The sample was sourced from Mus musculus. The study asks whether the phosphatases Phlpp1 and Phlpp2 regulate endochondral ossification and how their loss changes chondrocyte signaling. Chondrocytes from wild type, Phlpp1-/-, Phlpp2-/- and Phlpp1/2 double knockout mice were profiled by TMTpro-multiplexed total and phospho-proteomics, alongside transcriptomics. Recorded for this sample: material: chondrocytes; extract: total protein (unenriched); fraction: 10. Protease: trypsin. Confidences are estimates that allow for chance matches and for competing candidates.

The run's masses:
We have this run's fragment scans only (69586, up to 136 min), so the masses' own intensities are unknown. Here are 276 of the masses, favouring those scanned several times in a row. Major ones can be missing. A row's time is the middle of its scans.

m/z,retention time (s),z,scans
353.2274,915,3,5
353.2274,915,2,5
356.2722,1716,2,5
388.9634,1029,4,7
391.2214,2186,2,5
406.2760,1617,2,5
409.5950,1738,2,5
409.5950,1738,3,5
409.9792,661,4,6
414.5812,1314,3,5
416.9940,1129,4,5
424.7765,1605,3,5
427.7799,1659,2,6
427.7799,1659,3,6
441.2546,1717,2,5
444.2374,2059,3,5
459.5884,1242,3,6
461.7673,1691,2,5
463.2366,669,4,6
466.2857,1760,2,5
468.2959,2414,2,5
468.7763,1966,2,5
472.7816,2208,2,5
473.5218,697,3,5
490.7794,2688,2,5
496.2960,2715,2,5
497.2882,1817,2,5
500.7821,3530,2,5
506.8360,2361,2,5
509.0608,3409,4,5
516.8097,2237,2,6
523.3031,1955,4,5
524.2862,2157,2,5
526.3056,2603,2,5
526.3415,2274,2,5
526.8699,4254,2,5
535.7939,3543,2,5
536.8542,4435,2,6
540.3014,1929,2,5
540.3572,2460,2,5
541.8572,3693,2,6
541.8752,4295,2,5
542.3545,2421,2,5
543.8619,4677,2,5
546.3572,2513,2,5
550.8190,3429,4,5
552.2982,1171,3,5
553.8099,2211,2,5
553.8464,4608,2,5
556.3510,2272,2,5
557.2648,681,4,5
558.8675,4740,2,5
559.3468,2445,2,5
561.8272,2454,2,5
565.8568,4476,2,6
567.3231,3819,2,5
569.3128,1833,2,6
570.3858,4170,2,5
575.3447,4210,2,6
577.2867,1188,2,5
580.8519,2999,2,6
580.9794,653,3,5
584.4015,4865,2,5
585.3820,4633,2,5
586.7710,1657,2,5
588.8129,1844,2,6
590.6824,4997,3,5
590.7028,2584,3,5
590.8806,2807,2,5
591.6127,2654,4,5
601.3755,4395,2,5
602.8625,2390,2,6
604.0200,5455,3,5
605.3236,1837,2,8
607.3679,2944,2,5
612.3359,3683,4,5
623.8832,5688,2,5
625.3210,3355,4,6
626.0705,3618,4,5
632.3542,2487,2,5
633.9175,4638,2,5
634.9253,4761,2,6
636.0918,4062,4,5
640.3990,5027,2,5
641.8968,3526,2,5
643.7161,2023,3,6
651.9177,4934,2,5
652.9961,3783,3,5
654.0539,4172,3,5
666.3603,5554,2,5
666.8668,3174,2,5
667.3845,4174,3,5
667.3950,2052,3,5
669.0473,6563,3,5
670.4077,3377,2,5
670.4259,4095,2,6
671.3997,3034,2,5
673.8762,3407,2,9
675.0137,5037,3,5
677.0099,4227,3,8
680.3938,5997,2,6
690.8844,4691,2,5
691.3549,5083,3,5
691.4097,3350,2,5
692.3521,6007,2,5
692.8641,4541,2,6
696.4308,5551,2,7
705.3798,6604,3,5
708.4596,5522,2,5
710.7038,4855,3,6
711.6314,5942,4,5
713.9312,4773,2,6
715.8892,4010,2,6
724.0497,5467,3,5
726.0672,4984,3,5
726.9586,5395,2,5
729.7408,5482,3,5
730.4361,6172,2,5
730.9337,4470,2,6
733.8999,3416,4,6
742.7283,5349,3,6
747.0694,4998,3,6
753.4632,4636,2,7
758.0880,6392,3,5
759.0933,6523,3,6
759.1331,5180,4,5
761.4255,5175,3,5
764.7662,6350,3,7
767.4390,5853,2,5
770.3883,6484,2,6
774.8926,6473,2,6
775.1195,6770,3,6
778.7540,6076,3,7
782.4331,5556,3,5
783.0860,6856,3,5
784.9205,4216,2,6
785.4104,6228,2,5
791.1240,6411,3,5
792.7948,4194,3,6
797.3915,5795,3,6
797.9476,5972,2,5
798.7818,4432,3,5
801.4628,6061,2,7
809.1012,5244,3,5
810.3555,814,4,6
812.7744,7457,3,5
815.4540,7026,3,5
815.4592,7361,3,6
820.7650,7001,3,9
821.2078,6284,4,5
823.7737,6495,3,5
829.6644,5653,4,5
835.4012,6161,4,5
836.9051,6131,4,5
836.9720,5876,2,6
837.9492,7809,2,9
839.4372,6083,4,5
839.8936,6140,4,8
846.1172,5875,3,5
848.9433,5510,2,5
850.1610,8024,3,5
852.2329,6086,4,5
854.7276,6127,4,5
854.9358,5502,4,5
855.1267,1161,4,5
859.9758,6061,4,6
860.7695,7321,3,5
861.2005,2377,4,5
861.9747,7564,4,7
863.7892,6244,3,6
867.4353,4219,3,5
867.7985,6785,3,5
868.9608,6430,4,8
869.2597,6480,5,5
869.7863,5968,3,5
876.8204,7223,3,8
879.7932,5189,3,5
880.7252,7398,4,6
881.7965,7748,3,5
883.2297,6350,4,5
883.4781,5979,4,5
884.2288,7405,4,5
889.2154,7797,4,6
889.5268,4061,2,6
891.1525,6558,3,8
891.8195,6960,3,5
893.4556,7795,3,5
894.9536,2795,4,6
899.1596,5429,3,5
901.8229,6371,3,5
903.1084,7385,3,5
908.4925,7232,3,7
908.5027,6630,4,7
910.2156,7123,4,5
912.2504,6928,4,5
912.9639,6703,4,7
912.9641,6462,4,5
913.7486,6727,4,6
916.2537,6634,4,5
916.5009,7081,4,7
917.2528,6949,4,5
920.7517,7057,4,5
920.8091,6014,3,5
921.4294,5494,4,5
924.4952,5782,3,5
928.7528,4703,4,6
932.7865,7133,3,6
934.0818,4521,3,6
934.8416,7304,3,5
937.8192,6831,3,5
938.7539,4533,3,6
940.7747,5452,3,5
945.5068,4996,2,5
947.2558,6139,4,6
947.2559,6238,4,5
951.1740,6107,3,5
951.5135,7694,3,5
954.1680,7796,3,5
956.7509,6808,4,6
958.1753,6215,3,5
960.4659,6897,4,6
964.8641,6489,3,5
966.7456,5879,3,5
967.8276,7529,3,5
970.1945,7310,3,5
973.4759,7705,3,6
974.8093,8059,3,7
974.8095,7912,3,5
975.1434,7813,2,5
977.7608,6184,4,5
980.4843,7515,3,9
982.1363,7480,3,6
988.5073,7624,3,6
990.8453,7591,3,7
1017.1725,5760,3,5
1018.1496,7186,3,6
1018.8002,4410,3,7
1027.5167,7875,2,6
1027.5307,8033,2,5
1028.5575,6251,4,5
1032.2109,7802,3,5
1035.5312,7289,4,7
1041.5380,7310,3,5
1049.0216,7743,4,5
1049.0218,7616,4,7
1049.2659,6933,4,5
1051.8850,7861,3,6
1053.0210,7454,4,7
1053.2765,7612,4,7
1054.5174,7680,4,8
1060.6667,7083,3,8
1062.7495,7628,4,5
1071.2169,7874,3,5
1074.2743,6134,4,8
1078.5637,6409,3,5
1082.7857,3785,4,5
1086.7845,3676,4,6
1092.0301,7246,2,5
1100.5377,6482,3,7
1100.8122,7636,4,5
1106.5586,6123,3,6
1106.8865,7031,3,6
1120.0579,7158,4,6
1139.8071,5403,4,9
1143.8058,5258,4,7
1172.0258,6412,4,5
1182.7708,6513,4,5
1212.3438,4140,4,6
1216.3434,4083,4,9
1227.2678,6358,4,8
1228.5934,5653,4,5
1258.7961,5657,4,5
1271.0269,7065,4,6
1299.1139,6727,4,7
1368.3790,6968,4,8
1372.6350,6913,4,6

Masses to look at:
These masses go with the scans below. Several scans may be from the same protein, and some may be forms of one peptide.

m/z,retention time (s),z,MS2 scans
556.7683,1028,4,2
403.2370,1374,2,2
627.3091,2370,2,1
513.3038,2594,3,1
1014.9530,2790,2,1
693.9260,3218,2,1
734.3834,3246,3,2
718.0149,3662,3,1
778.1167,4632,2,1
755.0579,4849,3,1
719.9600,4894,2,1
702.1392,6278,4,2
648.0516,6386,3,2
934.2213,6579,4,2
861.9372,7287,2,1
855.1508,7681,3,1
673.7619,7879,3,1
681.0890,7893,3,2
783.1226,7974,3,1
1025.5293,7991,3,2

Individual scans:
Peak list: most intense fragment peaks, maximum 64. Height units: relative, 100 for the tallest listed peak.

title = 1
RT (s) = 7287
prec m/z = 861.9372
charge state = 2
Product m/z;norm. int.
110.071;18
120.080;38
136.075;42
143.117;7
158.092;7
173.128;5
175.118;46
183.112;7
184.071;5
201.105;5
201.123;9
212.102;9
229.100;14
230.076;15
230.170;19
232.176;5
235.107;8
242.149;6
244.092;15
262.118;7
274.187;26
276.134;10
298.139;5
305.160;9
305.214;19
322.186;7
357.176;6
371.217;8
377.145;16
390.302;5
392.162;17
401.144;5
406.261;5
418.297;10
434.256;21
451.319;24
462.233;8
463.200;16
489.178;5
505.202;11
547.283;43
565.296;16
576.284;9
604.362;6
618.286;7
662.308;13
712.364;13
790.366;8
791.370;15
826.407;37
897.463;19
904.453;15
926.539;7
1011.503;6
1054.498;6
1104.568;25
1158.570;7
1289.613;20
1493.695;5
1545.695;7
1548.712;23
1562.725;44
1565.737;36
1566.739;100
Likeliest peptide: [+304.2071]-EMFNPMYALFR
Match confidence: near certain
From: E3 ubiquitin-protein ligase HUWE1 (Huwe1, Q7TMY8)
Fragment matches: immonium F = 120.080 | immonium Y = 136.075 | y1-NH3 = 158.092 | y1 = 175.118 | y2-NH3 = 305.160 | tag ion = 305.214 | y2 = 322.186 | internal-PMY = 392.162 | a1 = 406.261 | b1 = 434.256 | internal-PMYA = 463.200 | b2-H2O = 547.283 | b2 = 565.296 | internal-PMYAL = 576.284 | b3 = 712.364 | b4 = 826.407 | y7 = 897.463 | y8 = 1011.503 | b6 = 1054.498 | y9 = 1158.570 | y10 = 1289.613

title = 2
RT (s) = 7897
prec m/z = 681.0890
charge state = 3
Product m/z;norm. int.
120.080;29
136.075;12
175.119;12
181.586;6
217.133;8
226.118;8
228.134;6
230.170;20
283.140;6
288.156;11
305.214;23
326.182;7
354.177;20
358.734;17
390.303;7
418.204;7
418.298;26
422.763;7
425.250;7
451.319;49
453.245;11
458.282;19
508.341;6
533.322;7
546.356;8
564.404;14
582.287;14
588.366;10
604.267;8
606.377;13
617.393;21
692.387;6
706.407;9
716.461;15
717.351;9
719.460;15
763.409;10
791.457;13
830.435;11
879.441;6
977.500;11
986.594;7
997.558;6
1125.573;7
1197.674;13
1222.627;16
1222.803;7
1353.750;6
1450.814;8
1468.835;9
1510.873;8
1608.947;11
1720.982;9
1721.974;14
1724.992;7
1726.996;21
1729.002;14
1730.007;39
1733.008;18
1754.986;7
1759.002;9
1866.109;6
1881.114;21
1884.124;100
Likeliest peptide: [+304.2071]-LLSLISIALPENK[+304.2071] + a sodium ion in place of a proton (+21.982 Da) (site open)
Match confidence: long shot
From: E3 ubiquitin-protein ligase HUWE1 (Huwe1, Q7TMY8), if the peptide is right
Fragment matches: tag ion = 305.214 | a1 = 390.303 | b1 = 418.298 | y1 = 451.319 | y6 = 997.558 | y8 = 1197.674 | y11 = 1510.873

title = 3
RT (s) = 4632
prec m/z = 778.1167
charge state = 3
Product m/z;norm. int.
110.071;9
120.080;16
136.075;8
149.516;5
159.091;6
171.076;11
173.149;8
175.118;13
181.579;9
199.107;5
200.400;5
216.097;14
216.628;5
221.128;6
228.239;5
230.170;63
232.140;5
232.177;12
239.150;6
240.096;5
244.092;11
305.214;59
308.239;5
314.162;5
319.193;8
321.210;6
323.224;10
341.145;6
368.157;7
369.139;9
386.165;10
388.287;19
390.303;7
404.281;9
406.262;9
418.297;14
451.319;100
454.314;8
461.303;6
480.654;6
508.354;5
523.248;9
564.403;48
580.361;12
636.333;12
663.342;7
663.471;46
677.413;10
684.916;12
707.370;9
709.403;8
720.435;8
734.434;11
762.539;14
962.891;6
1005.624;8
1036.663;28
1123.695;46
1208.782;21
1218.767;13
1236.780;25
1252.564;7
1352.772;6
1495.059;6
Likeliest peptide: [+304.2071]-K[+304.2071]AVESLMAANEEK[+304.2071]
Match confidence: very likely
From: Liprin-beta-1 (Ppfibp1, Q8C8U0)
Fragment matches: tag ion = 305.214 | internal-AANE = 386.165 | y1 = 451.319 | b3^2 = 454.314 | y2 = 580.361 | y3 = 709.403 | b4 = 1036.663 | b5 = 1123.695 | a6 = 1208.782 | b6-H2O = 1218.767 | b6 = 1236.780

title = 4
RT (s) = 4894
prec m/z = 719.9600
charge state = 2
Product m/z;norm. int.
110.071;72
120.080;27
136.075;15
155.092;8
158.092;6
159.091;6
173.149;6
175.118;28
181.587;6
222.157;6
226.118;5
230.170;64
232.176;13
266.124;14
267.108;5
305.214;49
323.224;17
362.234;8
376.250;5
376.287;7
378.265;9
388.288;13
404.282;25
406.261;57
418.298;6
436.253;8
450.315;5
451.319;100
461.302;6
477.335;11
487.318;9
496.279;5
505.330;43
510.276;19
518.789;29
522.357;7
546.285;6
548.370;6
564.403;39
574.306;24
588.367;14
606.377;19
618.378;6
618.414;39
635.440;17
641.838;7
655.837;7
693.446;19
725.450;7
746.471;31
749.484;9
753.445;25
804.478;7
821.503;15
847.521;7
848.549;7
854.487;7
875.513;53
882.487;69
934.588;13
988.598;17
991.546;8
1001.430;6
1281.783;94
Likeliest peptide: [+304.2071]-TVLQEIK[+304.2071]
Match confidence: very likely
Alternative assignments: [+304.2071]-TVLQELK[+304.2071] (long shot)
Leucine and isoleucine cannot be told apart here.
From: PHD finger protein 6 (Phf6, Q9D4J7) (or a close relative)
Fragment matches under the best match: tag ion = 305.214 | a1 = 378.265 | b1 = 406.261 | y1 = 451.319 | a2 = 477.335 | b2-H2O = 487.318 | b2 = 505.330 | y2 = 564.403 | b3 = 618.414 | y3 = 693.446 | b4 = 746.471 | y4-NH3 = 804.478 | y4 = 821.503 | a5 = 847.521 | b5 = 875.513 | y5 = 934.588 | b6 = 988.598
Looks chimeric with: [+304.2071]-VTTFEHQYVNAIK[+304.2071], 3+, precursor 720.08. Ions: b3 = 606.377 | y3 = 635.440 | y4 = 749.484 | b4 = 753.445 | y5 = 848.549 | b5 = 882.487

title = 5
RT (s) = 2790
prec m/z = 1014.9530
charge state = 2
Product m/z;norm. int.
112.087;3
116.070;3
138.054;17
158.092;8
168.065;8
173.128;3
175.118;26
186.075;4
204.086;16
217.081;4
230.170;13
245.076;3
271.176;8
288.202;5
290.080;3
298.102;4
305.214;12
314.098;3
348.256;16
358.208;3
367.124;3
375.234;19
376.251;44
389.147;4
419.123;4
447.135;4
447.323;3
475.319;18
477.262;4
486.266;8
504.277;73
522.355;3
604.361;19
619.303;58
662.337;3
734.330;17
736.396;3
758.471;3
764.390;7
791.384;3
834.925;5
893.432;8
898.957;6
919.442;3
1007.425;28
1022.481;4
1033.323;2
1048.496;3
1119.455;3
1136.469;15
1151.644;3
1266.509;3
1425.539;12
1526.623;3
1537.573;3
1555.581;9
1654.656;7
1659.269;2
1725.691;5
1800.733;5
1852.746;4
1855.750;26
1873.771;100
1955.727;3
Likeliest peptide: [+304.2071]-AVEC[+57.0215]EEGSEDDESLR
Match confidence: near certain
From: Cleavage and polyadenylation specificity factor subunit 3 (Cpsf3, Q9QXK7)
Fragment matches: immonium R-NH3 = 112.087 | y1-NH3 = 158.092 | y1 = 175.118 | internal-SE = 217.081 | internal-ED = 245.076 | y2-NH3 = 271.176 | y2 = 288.202 | internal-EC[+57.0215] = 290.080 | tag ion = 305.214 | a1 = 348.256 | y3-NH3 = 358.208 | y3 = 375.234 | b1 = 376.251 | internal-VEC[+57.0215] = 389.147 | internal-EC[+57.0215]E = 419.123 | internal-SEDD = 447.135 | a2 = 447.323 | b2 = 475.319 | y4-H2O = 486.266 | y4 = 504.277 | b3 = 604.361 | y5 = 619.303 | y6 = 734.330 | a4 = 736.396 | b4 = 764.390 | b5 = 893.432 | y9 = 1007.425 | b6 = 1022.481 | y10 = 1136.469 | y12 = 1425.539 | b12 = 1654.656

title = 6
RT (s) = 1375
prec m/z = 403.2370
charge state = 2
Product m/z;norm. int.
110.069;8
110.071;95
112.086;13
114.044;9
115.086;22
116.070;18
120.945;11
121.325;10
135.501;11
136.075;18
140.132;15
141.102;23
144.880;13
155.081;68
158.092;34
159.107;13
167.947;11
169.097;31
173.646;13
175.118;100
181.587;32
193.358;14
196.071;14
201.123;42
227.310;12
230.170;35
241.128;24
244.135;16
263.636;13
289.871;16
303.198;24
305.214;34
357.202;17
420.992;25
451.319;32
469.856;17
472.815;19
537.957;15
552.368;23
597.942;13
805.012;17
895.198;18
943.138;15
Likeliest peptide: none found

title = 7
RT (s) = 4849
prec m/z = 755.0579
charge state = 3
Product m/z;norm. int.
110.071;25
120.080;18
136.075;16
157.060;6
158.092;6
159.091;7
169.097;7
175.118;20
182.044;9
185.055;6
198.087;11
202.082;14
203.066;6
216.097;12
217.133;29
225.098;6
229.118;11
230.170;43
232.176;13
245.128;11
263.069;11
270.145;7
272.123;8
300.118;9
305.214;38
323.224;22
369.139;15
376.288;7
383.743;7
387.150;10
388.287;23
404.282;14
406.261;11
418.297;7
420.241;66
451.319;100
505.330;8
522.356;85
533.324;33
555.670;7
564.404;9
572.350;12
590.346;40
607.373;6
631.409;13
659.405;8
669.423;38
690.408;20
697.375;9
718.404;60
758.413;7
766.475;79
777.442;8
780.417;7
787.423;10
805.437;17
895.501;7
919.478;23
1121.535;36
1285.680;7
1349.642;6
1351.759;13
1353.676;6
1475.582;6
Likeliest peptide: [+304.2071]-DLGQSNSDLDM[+15.9949]PFAK[+304.2071] at M+1
Match confidence: near certain
From: Liprin-beta-1 (Ppfibp1, Q8C8U0)
Fragment matches: immonium F = 120.080 | internal-SD-H2O = 185.055 | internal-QS-H2O = 198.087 | internal-SN = 202.082 | internal-SD = 203.066 | internal-QS = 216.097 | internal-PF-CO = 217.133 | internal-DL = 229.118 | internal-PF = 245.128 | internal-DM[+15.9949] = 263.069 | tag ion = 305.214 | y4^2 = 383.743 | b1 = 420.241 | y1 = 451.319 | a2 = 505.330 | y2 = 522.356 | b2 = 533.324 | b3 = 590.346 | y3 = 669.423 | a4 = 690.408 | b4 = 718.404 | y4 = 766.475 | a5 = 777.442 | b5-H2O = 787.423 | b5 = 805.437 | b6 = 919.478 | b8 = 1121.535 | b10 = 1349.642

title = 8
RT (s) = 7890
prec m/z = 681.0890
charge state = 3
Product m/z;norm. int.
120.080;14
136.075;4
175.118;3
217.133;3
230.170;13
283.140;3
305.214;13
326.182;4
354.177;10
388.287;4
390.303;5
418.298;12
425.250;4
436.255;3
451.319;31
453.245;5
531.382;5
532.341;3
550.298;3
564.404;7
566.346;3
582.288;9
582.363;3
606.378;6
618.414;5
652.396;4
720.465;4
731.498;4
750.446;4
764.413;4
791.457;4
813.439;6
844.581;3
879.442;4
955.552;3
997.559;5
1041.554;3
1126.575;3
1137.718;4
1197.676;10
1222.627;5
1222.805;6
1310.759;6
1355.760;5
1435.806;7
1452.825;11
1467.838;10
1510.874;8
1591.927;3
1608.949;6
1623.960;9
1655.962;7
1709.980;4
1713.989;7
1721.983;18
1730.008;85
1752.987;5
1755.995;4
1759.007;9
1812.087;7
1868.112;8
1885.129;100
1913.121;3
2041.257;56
Likeliest peptide: [+304.2071]-LLSLISIALPENK[+304.2071] with a sodium ion in place of a proton (+21.982 Da) (unlocalised)
Match confidence: very likely
From: E3 ubiquitin-protein ligase HUWE1 (Huwe1, Q7TMY8)
Fragment matches: tag ion = 305.214 | a1 = 390.303 | b1 = 418.298 | y1 = 451.319 | b2 = 531.382 | b3 = 618.414 | b4 = 731.498 | y4 = 813.439 | b5 = 844.581 | y6 = 997.559 | y8 = 1197.676 | y9 = 1310.759 | y11 = 1510.874 | y12 = 1623.960 | prec = 2041.257

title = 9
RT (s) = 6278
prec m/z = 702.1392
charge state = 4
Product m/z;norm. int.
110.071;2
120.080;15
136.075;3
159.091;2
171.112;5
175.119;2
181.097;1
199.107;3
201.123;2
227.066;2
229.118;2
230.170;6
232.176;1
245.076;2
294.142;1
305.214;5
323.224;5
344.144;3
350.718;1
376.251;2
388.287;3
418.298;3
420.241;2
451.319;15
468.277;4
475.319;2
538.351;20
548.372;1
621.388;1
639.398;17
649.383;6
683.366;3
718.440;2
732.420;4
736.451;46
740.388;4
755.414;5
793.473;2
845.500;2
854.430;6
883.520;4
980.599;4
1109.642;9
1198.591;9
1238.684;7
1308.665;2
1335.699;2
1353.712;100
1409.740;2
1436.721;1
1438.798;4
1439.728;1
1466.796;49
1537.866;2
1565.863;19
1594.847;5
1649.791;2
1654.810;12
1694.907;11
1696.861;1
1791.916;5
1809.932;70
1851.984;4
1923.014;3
Likeliest peptide: [+304.2071]-K[+304.2071]NEEEDIVEDLFPTSK[+304.2071]
Match confidence: near certain
From: X-ray repair cross-complementing protein 5 (Xrcc5, P27641)
Fragment matches: immonium F = 120.080 | internal-PT-CO = 171.112 | internal-PT-H2O = 181.097 | internal-PT = 199.107 | internal-DI-CO = 201.123 | internal-ED-H2O = 227.066 | internal-DI = 229.118 | internal-ED = 245.076 | tag ion = 305.214 | internal-VED = 344.144 | y1 = 451.319 | y2 = 538.351 | y3-H2O = 621.388 | y3 = 639.398 | y4-H2O = 718.440 | y4 = 736.451 | y5 = 883.520 | b3 = 980.599 | b4 = 1109.642 | b5 = 1238.684 | b6-H2O = 1335.699 | b6 = 1353.712 | a7 = 1438.798 | b7 = 1466.796 | a8 = 1537.866 | b8 = 1565.863 | b9 = 1694.907 | b10-H2O = 1791.916 | b10 = 1809.932 | b11 = 1923.014

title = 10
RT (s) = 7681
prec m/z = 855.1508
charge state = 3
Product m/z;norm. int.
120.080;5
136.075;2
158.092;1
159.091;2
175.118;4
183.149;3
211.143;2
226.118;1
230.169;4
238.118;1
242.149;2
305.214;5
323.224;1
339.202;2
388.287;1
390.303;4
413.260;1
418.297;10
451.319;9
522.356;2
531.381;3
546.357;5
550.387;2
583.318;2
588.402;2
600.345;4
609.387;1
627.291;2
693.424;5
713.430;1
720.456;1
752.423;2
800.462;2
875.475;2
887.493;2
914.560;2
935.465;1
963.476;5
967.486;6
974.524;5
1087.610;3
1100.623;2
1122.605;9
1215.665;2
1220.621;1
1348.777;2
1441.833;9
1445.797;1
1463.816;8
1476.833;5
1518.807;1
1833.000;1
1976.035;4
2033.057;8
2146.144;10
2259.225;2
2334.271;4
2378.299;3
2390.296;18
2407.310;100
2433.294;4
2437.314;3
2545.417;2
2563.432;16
Likeliest peptide: [+304.2071]-LLGPSAAADILQLSSSLPLQSR + a sodium ion in place of a proton (+21.982 Da) (site open)
Match confidence: very likely
From: E3 ubiquitin-protein ligase HUWE1 (Huwe1, Q7TMY8)
Fragment matches: y1-NH3 = 158.092 | y1 = 175.118 | tag ion = 305.214 | internal-PLQ = 339.202 | a1 = 390.303 | b1 = 418.297 | b2 = 531.381 | y5-NH3 = 583.318 | b3 = 588.402 | y5 = 600.345 | y6 = 713.430 | y7 = 800.462 | y8 = 887.493 | b7 = 914.560 | y9 = 974.524 | y10 = 1087.610 | b9 = 1122.605 | y11 = 1215.665 | b11 = 1348.777 | y13 = 1441.833 | b12 = 1476.833 | b16-H2O = 1833.000 | y19 = 1976.035 | y20 = 2033.057 | y21 = 2146.144 | prec = 2563.432

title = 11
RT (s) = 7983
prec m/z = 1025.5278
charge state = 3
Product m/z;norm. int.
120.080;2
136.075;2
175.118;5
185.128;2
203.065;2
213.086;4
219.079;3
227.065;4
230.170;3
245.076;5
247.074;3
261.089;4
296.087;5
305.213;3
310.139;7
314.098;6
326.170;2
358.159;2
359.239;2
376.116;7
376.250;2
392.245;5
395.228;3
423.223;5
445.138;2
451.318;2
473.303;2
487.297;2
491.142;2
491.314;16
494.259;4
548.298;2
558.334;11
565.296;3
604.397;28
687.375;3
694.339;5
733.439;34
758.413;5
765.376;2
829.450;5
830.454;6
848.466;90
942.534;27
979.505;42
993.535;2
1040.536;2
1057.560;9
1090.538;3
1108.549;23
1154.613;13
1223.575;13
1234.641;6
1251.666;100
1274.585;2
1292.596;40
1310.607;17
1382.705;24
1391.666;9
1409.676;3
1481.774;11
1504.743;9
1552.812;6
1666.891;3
Likeliest peptide: [+304.2071]-SVLEDMEDSVLAVMPPDIAAEAQALR
Match confidence: near certain
From: E3 ubiquitin-protein ligase HUWE1 (Huwe1, Q7TMY8)
Fragment matches: y1 = 175.118 | internal-LA = 185.128 | internal-DS = 203.065 | internal-PD = 213.086 | internal-DM-CO = 219.079 | internal-ED-H2O = 227.065 | internal-ED = 245.076 | internal-DM = 247.074 | internal-ME = 261.089 | tag ion = 305.213 | internal-PPD = 310.139 | internal-PDI = 326.170 | internal-LED = 358.159 | y3 = 359.239 | internal-EDM = 376.116 | b1 = 392.245 | internal-PPDI = 423.223 | b2-H2O = 473.303 | y4 = 487.297 | internal-DMED = 491.142 | b2 = 491.314 | internal-PPDIA = 494.259 | y5 = 558.334 | internal-PPDIAA = 565.296 | b3 = 604.397 | y6 = 687.375 | b4 = 733.439 | y7 = 758.413 | y8 = 829.450 | b5-H2O = 830.454 | b5 = 848.466 | y9 = 942.534 | b6 = 979.505 | y10-NH3 = 1040.536 | y10 = 1057.560 | b7-H2O = 1090.538 | b7 = 1108.549 | y11 = 1154.613 | b8 = 1223.575 | y12-NH3 = 1234.641 | y12 = 1251.666 | b9-H2O = 1292.596 | b9 = 1310.607 | y13 = 1382.705 | b10-H2O = 1391.666 | b10 = 1409.676 | y14 = 1481.774 | b11-H2O = 1504.743 | y15 = 1552.812

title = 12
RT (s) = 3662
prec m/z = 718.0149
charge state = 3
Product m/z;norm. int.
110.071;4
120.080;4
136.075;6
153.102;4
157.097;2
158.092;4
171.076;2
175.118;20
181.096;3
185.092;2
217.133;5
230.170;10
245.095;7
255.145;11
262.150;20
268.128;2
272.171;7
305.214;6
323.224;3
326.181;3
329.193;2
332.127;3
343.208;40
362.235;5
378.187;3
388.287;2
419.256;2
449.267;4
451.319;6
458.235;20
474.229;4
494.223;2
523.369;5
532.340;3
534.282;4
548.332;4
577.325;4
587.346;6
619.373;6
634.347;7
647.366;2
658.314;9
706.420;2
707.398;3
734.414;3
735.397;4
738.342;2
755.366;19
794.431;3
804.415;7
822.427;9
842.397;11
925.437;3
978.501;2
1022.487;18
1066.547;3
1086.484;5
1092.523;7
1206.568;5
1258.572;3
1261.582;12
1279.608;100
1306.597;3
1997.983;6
Likeliest peptide: [+304.2071]-GSQGTSPFPM[+15.9949]SPPSPDSR
Match confidence: near certain
From: Liprin-beta-1 (Ppfibp1, Q8C8U0)
Fragment matches: immonium F = 120.080 | y1-NH3 = 158.092 | y1 = 175.118 | y2 = 262.150 | tag ion = 305.214 | internal-PM[+15.9949]S = 332.127 | b1 = 362.235 | y7^2 = 378.187 | b2 = 449.267 | y4 = 474.229 | internal-PPSPD = 494.223 | b3 = 577.325 | b4 = 634.347 | y6 = 658.314 | a5 = 707.398 | b5 = 735.397 | y7-NH3 = 738.342 | y7 = 755.366 | a6 = 794.431 | b6-H2O = 804.415 | b6 = 822.427 | y8 = 842.397 | y9-CH4SO = 925.437 | y10-CH4SO = 1022.487 | b8 = 1066.547 | y10 = 1086.484

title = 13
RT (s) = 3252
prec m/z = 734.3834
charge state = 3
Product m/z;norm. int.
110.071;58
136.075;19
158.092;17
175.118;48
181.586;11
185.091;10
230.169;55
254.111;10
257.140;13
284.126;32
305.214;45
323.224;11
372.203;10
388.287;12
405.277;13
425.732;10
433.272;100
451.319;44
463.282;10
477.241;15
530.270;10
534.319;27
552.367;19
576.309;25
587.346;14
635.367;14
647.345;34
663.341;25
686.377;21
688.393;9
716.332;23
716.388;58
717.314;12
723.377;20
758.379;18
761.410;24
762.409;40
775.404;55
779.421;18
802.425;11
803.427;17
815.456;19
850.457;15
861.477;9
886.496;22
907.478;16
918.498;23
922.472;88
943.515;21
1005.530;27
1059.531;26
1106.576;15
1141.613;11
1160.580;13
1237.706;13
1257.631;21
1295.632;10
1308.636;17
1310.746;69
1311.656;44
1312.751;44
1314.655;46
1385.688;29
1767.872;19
Likeliest peptide: [+304.2071]-SAATSGAGSTTSGVVSGSLGSR
Match confidence: near certain
From: E3 ubiquitin-protein ligase HUWE1 (Huwe1, Q7TMY8)
Fragment matches: y1-NH3 = 158.092 | y1 = 175.118 | tag ion = 305.214 | b2 = 463.282 | b3 = 534.319 | y6 = 576.309 | b4 = 635.367 | y7 = 663.341 | b6-H2O = 761.410 | y8 = 762.409 | b6 = 779.421 | b7 = 850.457 | y9 = 861.477 | b8 = 907.478 | y10 = 918.498 | y11 = 1005.530 | y12 = 1106.576

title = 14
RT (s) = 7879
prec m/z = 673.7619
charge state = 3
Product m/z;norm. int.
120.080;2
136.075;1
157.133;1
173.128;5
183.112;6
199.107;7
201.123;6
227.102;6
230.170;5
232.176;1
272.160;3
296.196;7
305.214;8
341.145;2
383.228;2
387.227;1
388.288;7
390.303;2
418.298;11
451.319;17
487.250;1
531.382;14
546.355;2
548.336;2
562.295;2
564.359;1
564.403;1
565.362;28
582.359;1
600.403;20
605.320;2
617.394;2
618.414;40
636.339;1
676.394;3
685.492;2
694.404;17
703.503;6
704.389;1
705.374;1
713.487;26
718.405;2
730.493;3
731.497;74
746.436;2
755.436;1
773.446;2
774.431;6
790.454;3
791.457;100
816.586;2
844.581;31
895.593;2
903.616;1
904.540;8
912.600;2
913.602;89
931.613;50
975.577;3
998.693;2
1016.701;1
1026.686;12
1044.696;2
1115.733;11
Relative to scan 8, the neutral mass is about 21.98 Da lighter. Recurring here: that scan's b1, b2, b3, b4, b5 and y1. Moved by the same mass: scan 8's y4 to 791.457, y6 to 975.577.
Likeliest peptide: [+304.2071]-LLSLISIALPENK[+304.2071]
Match confidence: near certain
From: E3 ubiquitin-protein ligase HUWE1 (Huwe1, Q7TMY8)
Fragment matches: internal-LS-CO = 173.128 | internal-LS-H2O = 183.112 | internal-PE-CO = 199.107 | internal-LS = 201.123 | internal-PE = 227.102 | internal-SIA = 272.160 | tag ion = 305.214 | internal-PEN = 341.145 | y4-H2O^2 = 387.227 | a1 = 390.303 | b1 = 418.298 | y1 = 451.319 | b2 = 531.382 | y2-NH3 = 548.336 | y2 = 565.362 | b3-H2O = 600.403 | b3 = 618.414 | y3-H2O = 676.394 | y3 = 694.404 | a4 = 703.503 | b4-H2O = 713.487 | b4 = 731.497 | y4-H2O = 773.446 | y4-NH3 = 774.431 | y4 = 791.457 | a5 = 816.586 | b5 = 844.581 | a6 = 903.616 | y5 = 904.540 | b6-H2O = 913.602 | b6 = 931.613 | y6 = 975.577 | a7 = 1016.701 | b7-H2O = 1026.686 | b7 = 1044.696 | b8 = 1115.733

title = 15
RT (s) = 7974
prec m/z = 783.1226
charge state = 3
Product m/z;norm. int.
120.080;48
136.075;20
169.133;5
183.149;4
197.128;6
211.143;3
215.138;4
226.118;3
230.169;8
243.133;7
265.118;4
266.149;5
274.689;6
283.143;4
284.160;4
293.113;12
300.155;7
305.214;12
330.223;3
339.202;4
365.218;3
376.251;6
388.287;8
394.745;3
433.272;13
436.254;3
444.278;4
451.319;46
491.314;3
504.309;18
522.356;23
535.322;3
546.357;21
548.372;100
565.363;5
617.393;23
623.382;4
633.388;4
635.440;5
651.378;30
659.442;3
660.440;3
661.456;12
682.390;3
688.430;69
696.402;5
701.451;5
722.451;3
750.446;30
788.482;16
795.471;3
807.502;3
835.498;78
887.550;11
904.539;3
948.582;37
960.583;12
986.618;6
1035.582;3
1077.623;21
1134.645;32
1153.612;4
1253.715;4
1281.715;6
Likeliest peptide: [+304.2071]-QLAAFLEGFYEIIPK[+304.2071]
Match confidence: near certain
From: E3 ubiquitin-protein ligase HUWE1 (Huwe1, Q7TMY8)
Fragment matches: immonium F = 120.080 | immonium Y = 136.075 | internal-IP-CO = 183.149 | internal-IP = 211.143 | internal-LE-CO = 215.138 | internal-LE = 243.133 | internal-YE-CO = 265.118 | y2^2 = 274.689 | internal-YE = 293.113 | internal-LEG = 300.155 | tag ion = 305.214 | b1 = 433.272 | y1 = 451.319 | b2 = 546.357 | y2 = 548.372 | b3 = 617.393 | y3 = 661.456 | b4 = 688.430 | a5 = 807.502 | b5 = 835.498 | b6 = 948.582 | b7 = 1077.623 | b8 = 1134.645 | y8-NH3 = 1253.715 | b9 = 1281.715
Looks chimeric with: [+304.2071]-AQFVPLPVSVSVEFAVAATDC[+57.0215]IAK[+304.2071], 4+, precursor 782.69. Ions: b2 = 504.309 | y2 = 522.356 | y3 = 635.440 | b3 = 651.378 | b4 = 750.446 | y4 = 795.471 | b6 = 960.583 | y8 = 1153.612

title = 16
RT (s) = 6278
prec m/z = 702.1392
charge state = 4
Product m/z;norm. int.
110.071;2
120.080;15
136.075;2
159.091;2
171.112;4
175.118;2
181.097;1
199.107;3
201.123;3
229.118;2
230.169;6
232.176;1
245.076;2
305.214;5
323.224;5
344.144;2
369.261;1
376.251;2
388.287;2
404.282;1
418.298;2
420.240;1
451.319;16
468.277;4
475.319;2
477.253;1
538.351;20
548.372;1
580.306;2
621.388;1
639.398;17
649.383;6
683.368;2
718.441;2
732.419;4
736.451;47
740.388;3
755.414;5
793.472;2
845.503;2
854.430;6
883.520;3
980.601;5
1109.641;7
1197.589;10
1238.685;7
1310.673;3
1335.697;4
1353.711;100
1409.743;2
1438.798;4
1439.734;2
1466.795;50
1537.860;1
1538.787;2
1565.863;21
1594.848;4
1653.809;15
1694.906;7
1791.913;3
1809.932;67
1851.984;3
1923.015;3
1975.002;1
Same precursor as scan 9 and at about the same time. Shared peaks include that scan's b9, b10, b11, y1, y2, y3, y4 and y5.
Likeliest peptide: [+304.2071]-K[+304.2071]NEEEDIVEDLFPTSK[+304.2071]
Match confidence: near certain
From: X-ray repair cross-complementing protein 5 (Xrcc5, P27641)
Fragment matches: immonium F = 120.080 | internal-PT-CO = 171.112 | internal-PT-H2O = 181.097 | internal-PT = 199.107 | internal-DI-CO = 201.123 | internal-DI = 229.118 | internal-ED = 245.076 | tag ion = 305.214 | internal-VED = 344.144 | b1^2 = 369.261 | y1 = 451.319 | y2 = 538.351 | y3-H2O = 621.388 | y3 = 639.398 | y4-H2O = 718.441 | y4 = 736.451 | y5 = 883.520 | b3 = 980.601 | b4 = 1109.641 | b5 = 1238.685 | b6-H2O = 1335.697 | b6 = 1353.711 | a7 = 1438.798 | b7 = 1466.795 | a8 = 1537.860 | b8 = 1565.863 | b9 = 1694.906 | b10-H2O = 1791.913 | b10 = 1809.932 | b11 = 1923.015

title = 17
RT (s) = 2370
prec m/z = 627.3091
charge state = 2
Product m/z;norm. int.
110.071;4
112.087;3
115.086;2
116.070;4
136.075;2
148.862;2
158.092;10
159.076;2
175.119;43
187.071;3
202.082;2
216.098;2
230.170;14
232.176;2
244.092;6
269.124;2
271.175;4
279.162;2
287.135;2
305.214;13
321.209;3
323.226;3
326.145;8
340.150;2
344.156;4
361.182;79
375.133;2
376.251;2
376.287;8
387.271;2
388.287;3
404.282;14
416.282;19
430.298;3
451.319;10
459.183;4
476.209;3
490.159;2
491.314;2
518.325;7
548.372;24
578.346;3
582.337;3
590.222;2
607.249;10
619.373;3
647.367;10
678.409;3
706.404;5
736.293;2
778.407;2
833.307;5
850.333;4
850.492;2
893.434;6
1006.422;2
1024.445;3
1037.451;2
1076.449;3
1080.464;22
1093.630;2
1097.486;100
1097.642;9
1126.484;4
Likeliest peptide: [+304.2071]-VNEMDGER
Match confidence: near certain
From: Liprin-beta-1 (Ppfibp1, Q8C8U0)
Fragment matches: immonium R-NH3 = 112.087 | y1-NH3 = 158.092 | internal-GE-CO = 159.076 | y1 = 175.119 | internal-GE = 187.071 | internal-NE-CO = 216.098 | internal-NE = 244.092 | y2-NH3 = 287.135 | tag ion = 305.214 | y3-NH3 = 344.156 | y3 = 361.182 | internal-NEM = 375.133 | a1 = 376.287 | b1 = 404.282 | y4-NH3 = 459.183 | y4 = 476.209 | internal-NEMD = 490.159 | b2 = 518.325 | y5-NH3 = 590.222 | y5 = 607.249 | a3 = 619.373 | b3 = 647.367 | y6 = 736.293 | b4 = 778.407 | y7-NH3 = 833.307 | y7 = 850.333 | b5 = 893.434

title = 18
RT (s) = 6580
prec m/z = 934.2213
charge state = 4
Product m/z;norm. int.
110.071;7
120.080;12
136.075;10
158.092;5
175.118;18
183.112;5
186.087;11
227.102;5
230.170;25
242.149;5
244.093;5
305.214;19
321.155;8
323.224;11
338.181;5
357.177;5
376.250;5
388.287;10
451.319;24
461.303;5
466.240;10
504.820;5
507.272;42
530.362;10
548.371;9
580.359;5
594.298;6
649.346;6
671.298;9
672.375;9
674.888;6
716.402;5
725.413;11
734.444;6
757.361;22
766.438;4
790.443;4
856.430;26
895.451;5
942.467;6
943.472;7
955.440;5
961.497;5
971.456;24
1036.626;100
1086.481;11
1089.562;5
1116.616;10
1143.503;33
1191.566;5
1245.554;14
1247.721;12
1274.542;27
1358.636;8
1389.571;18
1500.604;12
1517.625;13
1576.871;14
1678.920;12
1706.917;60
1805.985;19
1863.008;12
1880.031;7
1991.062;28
Likeliest peptide: [+304.2071]-SDPK[+304.2071]PGGTTQEVGQLLQDMGDDVYQQYR
Match confidence: near certain
From: E3 ubiquitin-protein ligase HUWE1 (Huwe1, Q7TMY8)
Fragment matches: immonium Y = 136.075 | y1-NH3 = 158.092 | y1 = 175.118 | internal-GQ = 186.087 | internal-QL = 242.149 | internal-QD = 244.093 | tag ion = 305.214 | y2-NH3 = 321.155 | y2 = 338.181 | internal-QEV = 357.177 | y3 = 466.240 | b2 = 507.272 | internal-PK[+304.2071] = 530.362 | y4 = 594.298 | b8^2 = 674.888 | b9-H2O^2 = 716.402 | b9^2 = 725.413 | y5 = 757.361 | y6 = 856.430 | y7 = 971.456 | b4 = 1036.626 | y8 = 1086.481 | y9 = 1143.503 | b7 = 1247.721 | y10 = 1274.542 | y11 = 1389.571 | y12-NH3 = 1500.604 | y12 = 1517.625 | a11 = 1678.920 | b11 = 1706.917 | b12 = 1805.985 | b13 = 1863.008 | b14 = 1991.062

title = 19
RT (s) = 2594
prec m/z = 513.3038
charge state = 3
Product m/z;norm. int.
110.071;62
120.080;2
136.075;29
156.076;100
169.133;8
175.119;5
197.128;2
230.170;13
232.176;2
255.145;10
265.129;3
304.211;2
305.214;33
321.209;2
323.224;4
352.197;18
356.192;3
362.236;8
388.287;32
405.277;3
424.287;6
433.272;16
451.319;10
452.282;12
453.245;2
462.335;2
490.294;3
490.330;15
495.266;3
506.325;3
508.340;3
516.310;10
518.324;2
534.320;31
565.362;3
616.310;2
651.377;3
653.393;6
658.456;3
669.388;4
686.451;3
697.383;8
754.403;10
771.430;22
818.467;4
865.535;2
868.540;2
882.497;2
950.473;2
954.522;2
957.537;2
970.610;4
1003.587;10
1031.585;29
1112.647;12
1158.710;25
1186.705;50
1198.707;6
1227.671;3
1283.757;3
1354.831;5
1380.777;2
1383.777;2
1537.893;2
Likeliest peptide: [+304.2071]-GATYGK[+304.2071]PVH
Match confidence: near certain
From: Large ribosomal subunit protein eL15 (Rpl15, Q9CZM2)
Fragment matches: immonium H = 110.071 | immonium Y = 136.075 | y1 = 156.076 | internal-PV-CO = 169.133 | internal-PV = 197.128 | y2 = 255.145 | tag ion = 305.214 | y3 = 352.197 | b1 = 362.236 | a2 = 405.277 | b2 = 433.272 | internal-GK[+304.2071]-CO = 462.335 | internal-GK[+304.2071] = 490.330 | a3 = 506.325 | b3-H2O = 516.310 | b3 = 534.320 | internal-YGK[+304.2071] = 653.393 | a4 = 669.388 | internal-GK[+304.2071]PV = 686.451 | b4 = 697.383 | b5 = 754.403 | a6 = 1158.710 | b6 = 1186.705 | b7 = 1283.757 | prec = 1537.893

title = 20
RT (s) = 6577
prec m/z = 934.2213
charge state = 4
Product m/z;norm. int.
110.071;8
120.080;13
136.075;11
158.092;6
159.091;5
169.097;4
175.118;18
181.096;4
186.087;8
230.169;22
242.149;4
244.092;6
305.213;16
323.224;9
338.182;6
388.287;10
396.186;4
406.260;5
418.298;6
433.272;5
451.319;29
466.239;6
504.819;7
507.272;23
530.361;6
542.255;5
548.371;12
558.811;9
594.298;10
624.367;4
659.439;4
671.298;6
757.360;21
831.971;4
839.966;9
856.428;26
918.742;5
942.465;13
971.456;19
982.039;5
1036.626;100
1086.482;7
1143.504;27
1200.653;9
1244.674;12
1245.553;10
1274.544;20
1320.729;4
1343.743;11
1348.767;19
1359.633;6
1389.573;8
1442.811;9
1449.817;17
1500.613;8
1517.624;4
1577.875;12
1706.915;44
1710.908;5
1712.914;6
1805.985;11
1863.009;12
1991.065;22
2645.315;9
The same precursor as scan 18 and at about the same time. Shared peaks include that scan's y5, y6, y7, y8, y9, y10, y11 and y12.
Likeliest peptide: [+304.2071]-SDPK[+304.2071]PGGTTQEVGQLLQDMGDDVYQQYR
Match confidence: near certain
From: E3 ubiquitin-protein ligase HUWE1 (Huwe1, Q7TMY8)
Fragment matches: immonium Y = 136.075 | y1-NH3 = 158.092 | y1 = 175.118 | internal-GQ = 186.087 | internal-QL = 242.149 | internal-QD = 244.092 | tag ion = 305.213 | y2 = 338.182 | y3 = 466.239 | b2 = 507.272 | internal-PK[+304.2071] = 530.361 | internal-PGGTTQ = 542.255 | y4 = 594.298 | b7^2 = 624.367 | y5 = 757.360 | y6 = 856.428 | y7 = 971.456 | b4 = 1036.626 | y8 = 1086.482 | y9 = 1143.504 | y10 = 1274.544 | b8 = 1348.767 | y11 = 1389.573 | b9 = 1449.817 | y12-NH3 = 1500.613 | y12 = 1517.624 | b10 = 1577.875 | b11 = 1706.915 | b12 = 1805.985 | b13 = 1863.009 | b14 = 1991.065

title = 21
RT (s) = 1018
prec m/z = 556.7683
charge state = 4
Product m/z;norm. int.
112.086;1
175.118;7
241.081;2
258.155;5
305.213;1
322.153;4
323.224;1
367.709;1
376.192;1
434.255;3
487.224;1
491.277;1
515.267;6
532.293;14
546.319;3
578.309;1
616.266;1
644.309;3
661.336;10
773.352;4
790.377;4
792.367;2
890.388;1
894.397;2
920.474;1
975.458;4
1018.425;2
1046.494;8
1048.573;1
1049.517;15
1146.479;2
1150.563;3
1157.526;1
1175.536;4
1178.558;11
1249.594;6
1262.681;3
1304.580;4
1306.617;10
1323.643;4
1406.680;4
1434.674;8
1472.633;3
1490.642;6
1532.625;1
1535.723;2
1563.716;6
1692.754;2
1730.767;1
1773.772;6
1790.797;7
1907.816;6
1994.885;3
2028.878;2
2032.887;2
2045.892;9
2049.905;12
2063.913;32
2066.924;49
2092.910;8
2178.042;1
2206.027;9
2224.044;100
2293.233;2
Likeliest peptide: [+304.2071]-EGSRGEEEAGQEEGGSRR
Match confidence: near certain
From: E3 ubiquitin-protein ligase HUWE1 (Huwe1, Q7TMY8)
Fragment matches: immonium R-NH3 = 112.086 | y1 = 175.118 | tag ion = 305.213 | b4^2 = 367.709 | b1 = 434.255 | b2 = 491.277 | y5-NH3 = 515.267 | y5 = 532.293 | b3 = 578.309 | y6-NH3 = 644.309 | y6 = 661.336 | y7-NH3 = 773.352 | y7 = 790.377 | b6 = 920.474 | y9 = 975.458 | y10 = 1046.494 | b7 = 1049.517 | a8 = 1150.563 | y11-H2O = 1157.526 | y11 = 1175.536 | b8 = 1178.558 | b9 = 1249.594 | y12 = 1304.580 | b10 = 1306.617 | a11 = 1406.680 | b11 = 1434.674 | y14-H2O = 1472.633 | y14 = 1490.642 | a12 = 1535.723 | b12 = 1563.716 | b13 = 1692.754 | y17-NH3 = 1773.772 | y17 = 1790.797 | prec = 2224.044

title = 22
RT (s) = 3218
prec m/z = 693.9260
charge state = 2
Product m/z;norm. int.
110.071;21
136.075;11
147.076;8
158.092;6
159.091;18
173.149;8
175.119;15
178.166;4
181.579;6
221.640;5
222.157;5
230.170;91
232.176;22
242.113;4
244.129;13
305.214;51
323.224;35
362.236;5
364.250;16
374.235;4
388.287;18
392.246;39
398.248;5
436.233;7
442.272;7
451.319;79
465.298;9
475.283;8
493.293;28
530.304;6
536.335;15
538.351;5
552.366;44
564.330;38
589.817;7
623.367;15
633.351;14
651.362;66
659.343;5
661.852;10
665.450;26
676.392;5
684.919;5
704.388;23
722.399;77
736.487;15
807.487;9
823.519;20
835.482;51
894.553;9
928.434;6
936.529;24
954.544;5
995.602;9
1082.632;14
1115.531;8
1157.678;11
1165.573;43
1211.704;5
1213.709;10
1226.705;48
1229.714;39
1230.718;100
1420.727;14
Likeliest peptide: [+304.2071]-STASALTK[+304.2071]
Match confidence: near certain
From: E3 ubiquitin-protein ligase HUWE1 (Huwe1, Q7TMY8)
Fragment matches: tag ion = 305.214 | a1 = 364.250 | b1 = 392.246 | y1 = 451.319 | a2 = 465.298 | b2-H2O = 475.283 | b2 = 493.293 | a3 = 536.335 | y2 = 552.366 | b3 = 564.330 | a4 = 623.367 | b4-H2O = 633.351 | b4 = 651.362 | y3 = 665.450 | prec-H2O^2 = 684.919 | b5-H2O = 704.388 | b5 = 722.399 | y4 = 736.487 | a6 = 807.487 | y5 = 823.519 | b6 = 835.482 | y6 = 894.553 | b7 = 936.529 | y7 = 995.602

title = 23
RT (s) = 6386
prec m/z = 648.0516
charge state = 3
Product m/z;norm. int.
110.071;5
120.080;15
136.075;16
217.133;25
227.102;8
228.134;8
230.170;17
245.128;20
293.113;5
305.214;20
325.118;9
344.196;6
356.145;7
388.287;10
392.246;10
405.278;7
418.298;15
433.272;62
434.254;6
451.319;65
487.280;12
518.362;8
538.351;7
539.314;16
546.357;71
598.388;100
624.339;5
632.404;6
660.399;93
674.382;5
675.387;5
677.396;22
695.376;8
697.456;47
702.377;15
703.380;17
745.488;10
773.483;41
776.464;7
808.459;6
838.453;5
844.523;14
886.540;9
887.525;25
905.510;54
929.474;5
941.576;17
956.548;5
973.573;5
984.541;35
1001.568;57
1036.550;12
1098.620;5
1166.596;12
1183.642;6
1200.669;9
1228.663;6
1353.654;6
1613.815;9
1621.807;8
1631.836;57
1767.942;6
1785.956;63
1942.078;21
Likeliest peptide: [+304.2071]-QININNPFVFK[+304.2071]
Match confidence: near certain
From: Cleavage and polyadenylation specificity factor subunit 3 (Cpsf3, Q9QXK7)
Fragment matches: immonium F = 120.080 | internal-PF-CO = 217.133 | internal-IN = 228.134 | internal-PF = 245.128 | tag ion = 305.214 | internal-PFV = 344.196 | a1 = 405.278 | b1 = 433.272 | y1 = 451.319 | a2 = 518.362 | b2 = 546.357 | y2 = 598.388 | a3 = 632.404 | b3 = 660.399 | y3 = 697.456 | a4 = 745.488 | b4 = 773.483 | y4 = 844.523 | b5 = 887.525 | y5 = 941.576 | a6 = 973.573 | b6-NH3 = 984.541 | b6 = 1001.568 | b7 = 1098.620 | b8-NH3 = 1228.663

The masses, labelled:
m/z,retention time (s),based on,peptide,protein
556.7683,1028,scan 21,[+304.2071]-EGSRGEEEAGQEEGGSRR,Huwe1
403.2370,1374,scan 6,unassigned,-
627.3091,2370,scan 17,[+304.2071]-VNEMDGER,Ppfibp1
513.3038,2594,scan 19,[+304.2071]-GATYGK[+304.2071]PVH,Rpl15
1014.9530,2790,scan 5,[+304.2071]-AVEC[+57.0215]EEGSEDDESLR,Cpsf3
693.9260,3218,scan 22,[+304.2071]-STASALTK[+304.2071],Huwe1
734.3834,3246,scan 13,[+304.2071]-SAATSGAGSTTSGVVSGSLGSR,Huwe1
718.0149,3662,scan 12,[+304.2071]-GSQGTSPFPM[+15.9949]SPPSPDSR,Ppfibp1
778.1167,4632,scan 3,[+304.2071]-K[+304.2071]AVESLMAANEEK[+304.2071],Ppfibp1
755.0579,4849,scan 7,[+304.2071]-DLGQSNSDLDM[+15.9949]PFAK[+304.2071] at M+1,Ppfibp1
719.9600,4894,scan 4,[+304.2071]-TVLQEIK[+304.2071],Phf6 (or a close relative)
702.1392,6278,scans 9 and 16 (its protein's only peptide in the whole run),[+304.2071]-K[+304.2071]NEEEDIVEDLFPTSK[+304.2071],Xrcc5 (rests on one peptide)
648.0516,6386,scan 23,[+304.2071]-QININNPFVFK[+304.2071],Cpsf3
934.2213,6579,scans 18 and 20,[+304.2071]-SDPK[+304.2071]PGGTTQEVGQLLQDMGDDVYQQYR,Huwe1
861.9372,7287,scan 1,[+304.2071]-EMFNPMYALFR,Huwe1
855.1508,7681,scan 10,[+304.2071]-LLGPSAAADILQLSSSLPLQSR with a sodium ion in place of a proton (+21.982 Da); the site is not settled,Huwe1
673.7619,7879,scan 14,[+304.2071]-LLSLISIALPENK[+304.2071],Huwe1
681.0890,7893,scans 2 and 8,"[+304.2071]-LLSLISIALPENK[+304.2071] and a sodium ion in place of a proton (+21.982 Da), position not fixed by the fragments",Huwe1
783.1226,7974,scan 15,[+304.2071]-QLAAFLEGFYEIIPK[+304.2071],Huwe1
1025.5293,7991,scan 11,[+304.2071]-SVLEDMEDSVLAVMPPDIAAEAQALR,Huwe1

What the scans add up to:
- Scans 1, 8, 10, 11, 13, 14, 15, 18, 20, 21 and 22: 9 peptides of E3 ubiquitin-protein ligase HUWE1 (Huwe1, Q7TMY8). These scans cover residues 1100-1107, 1296-1313, 1844-1865, 1965-1992, 2580-2601, 3072-3097, 3457-3469, 4075-4085 and 4225-4239 of its 4377 residues. Scan 2 may belong here too.
- Scans 3, 7, 12 and 17: 4 peptides of Liprin-beta-1 (Ppfibp1, Q8C8U0). These scans cover residues 214-221, 279-291, 525-542 and 591-605 of its 969 residues.
- Scans 5 and 23: 2 peptides of Cleavage and polyadenylation specificity factor subunit 3 (Cpsf3, Q9QXK7). These scans cover residues 296-306 and 652-666 of its 684 residues.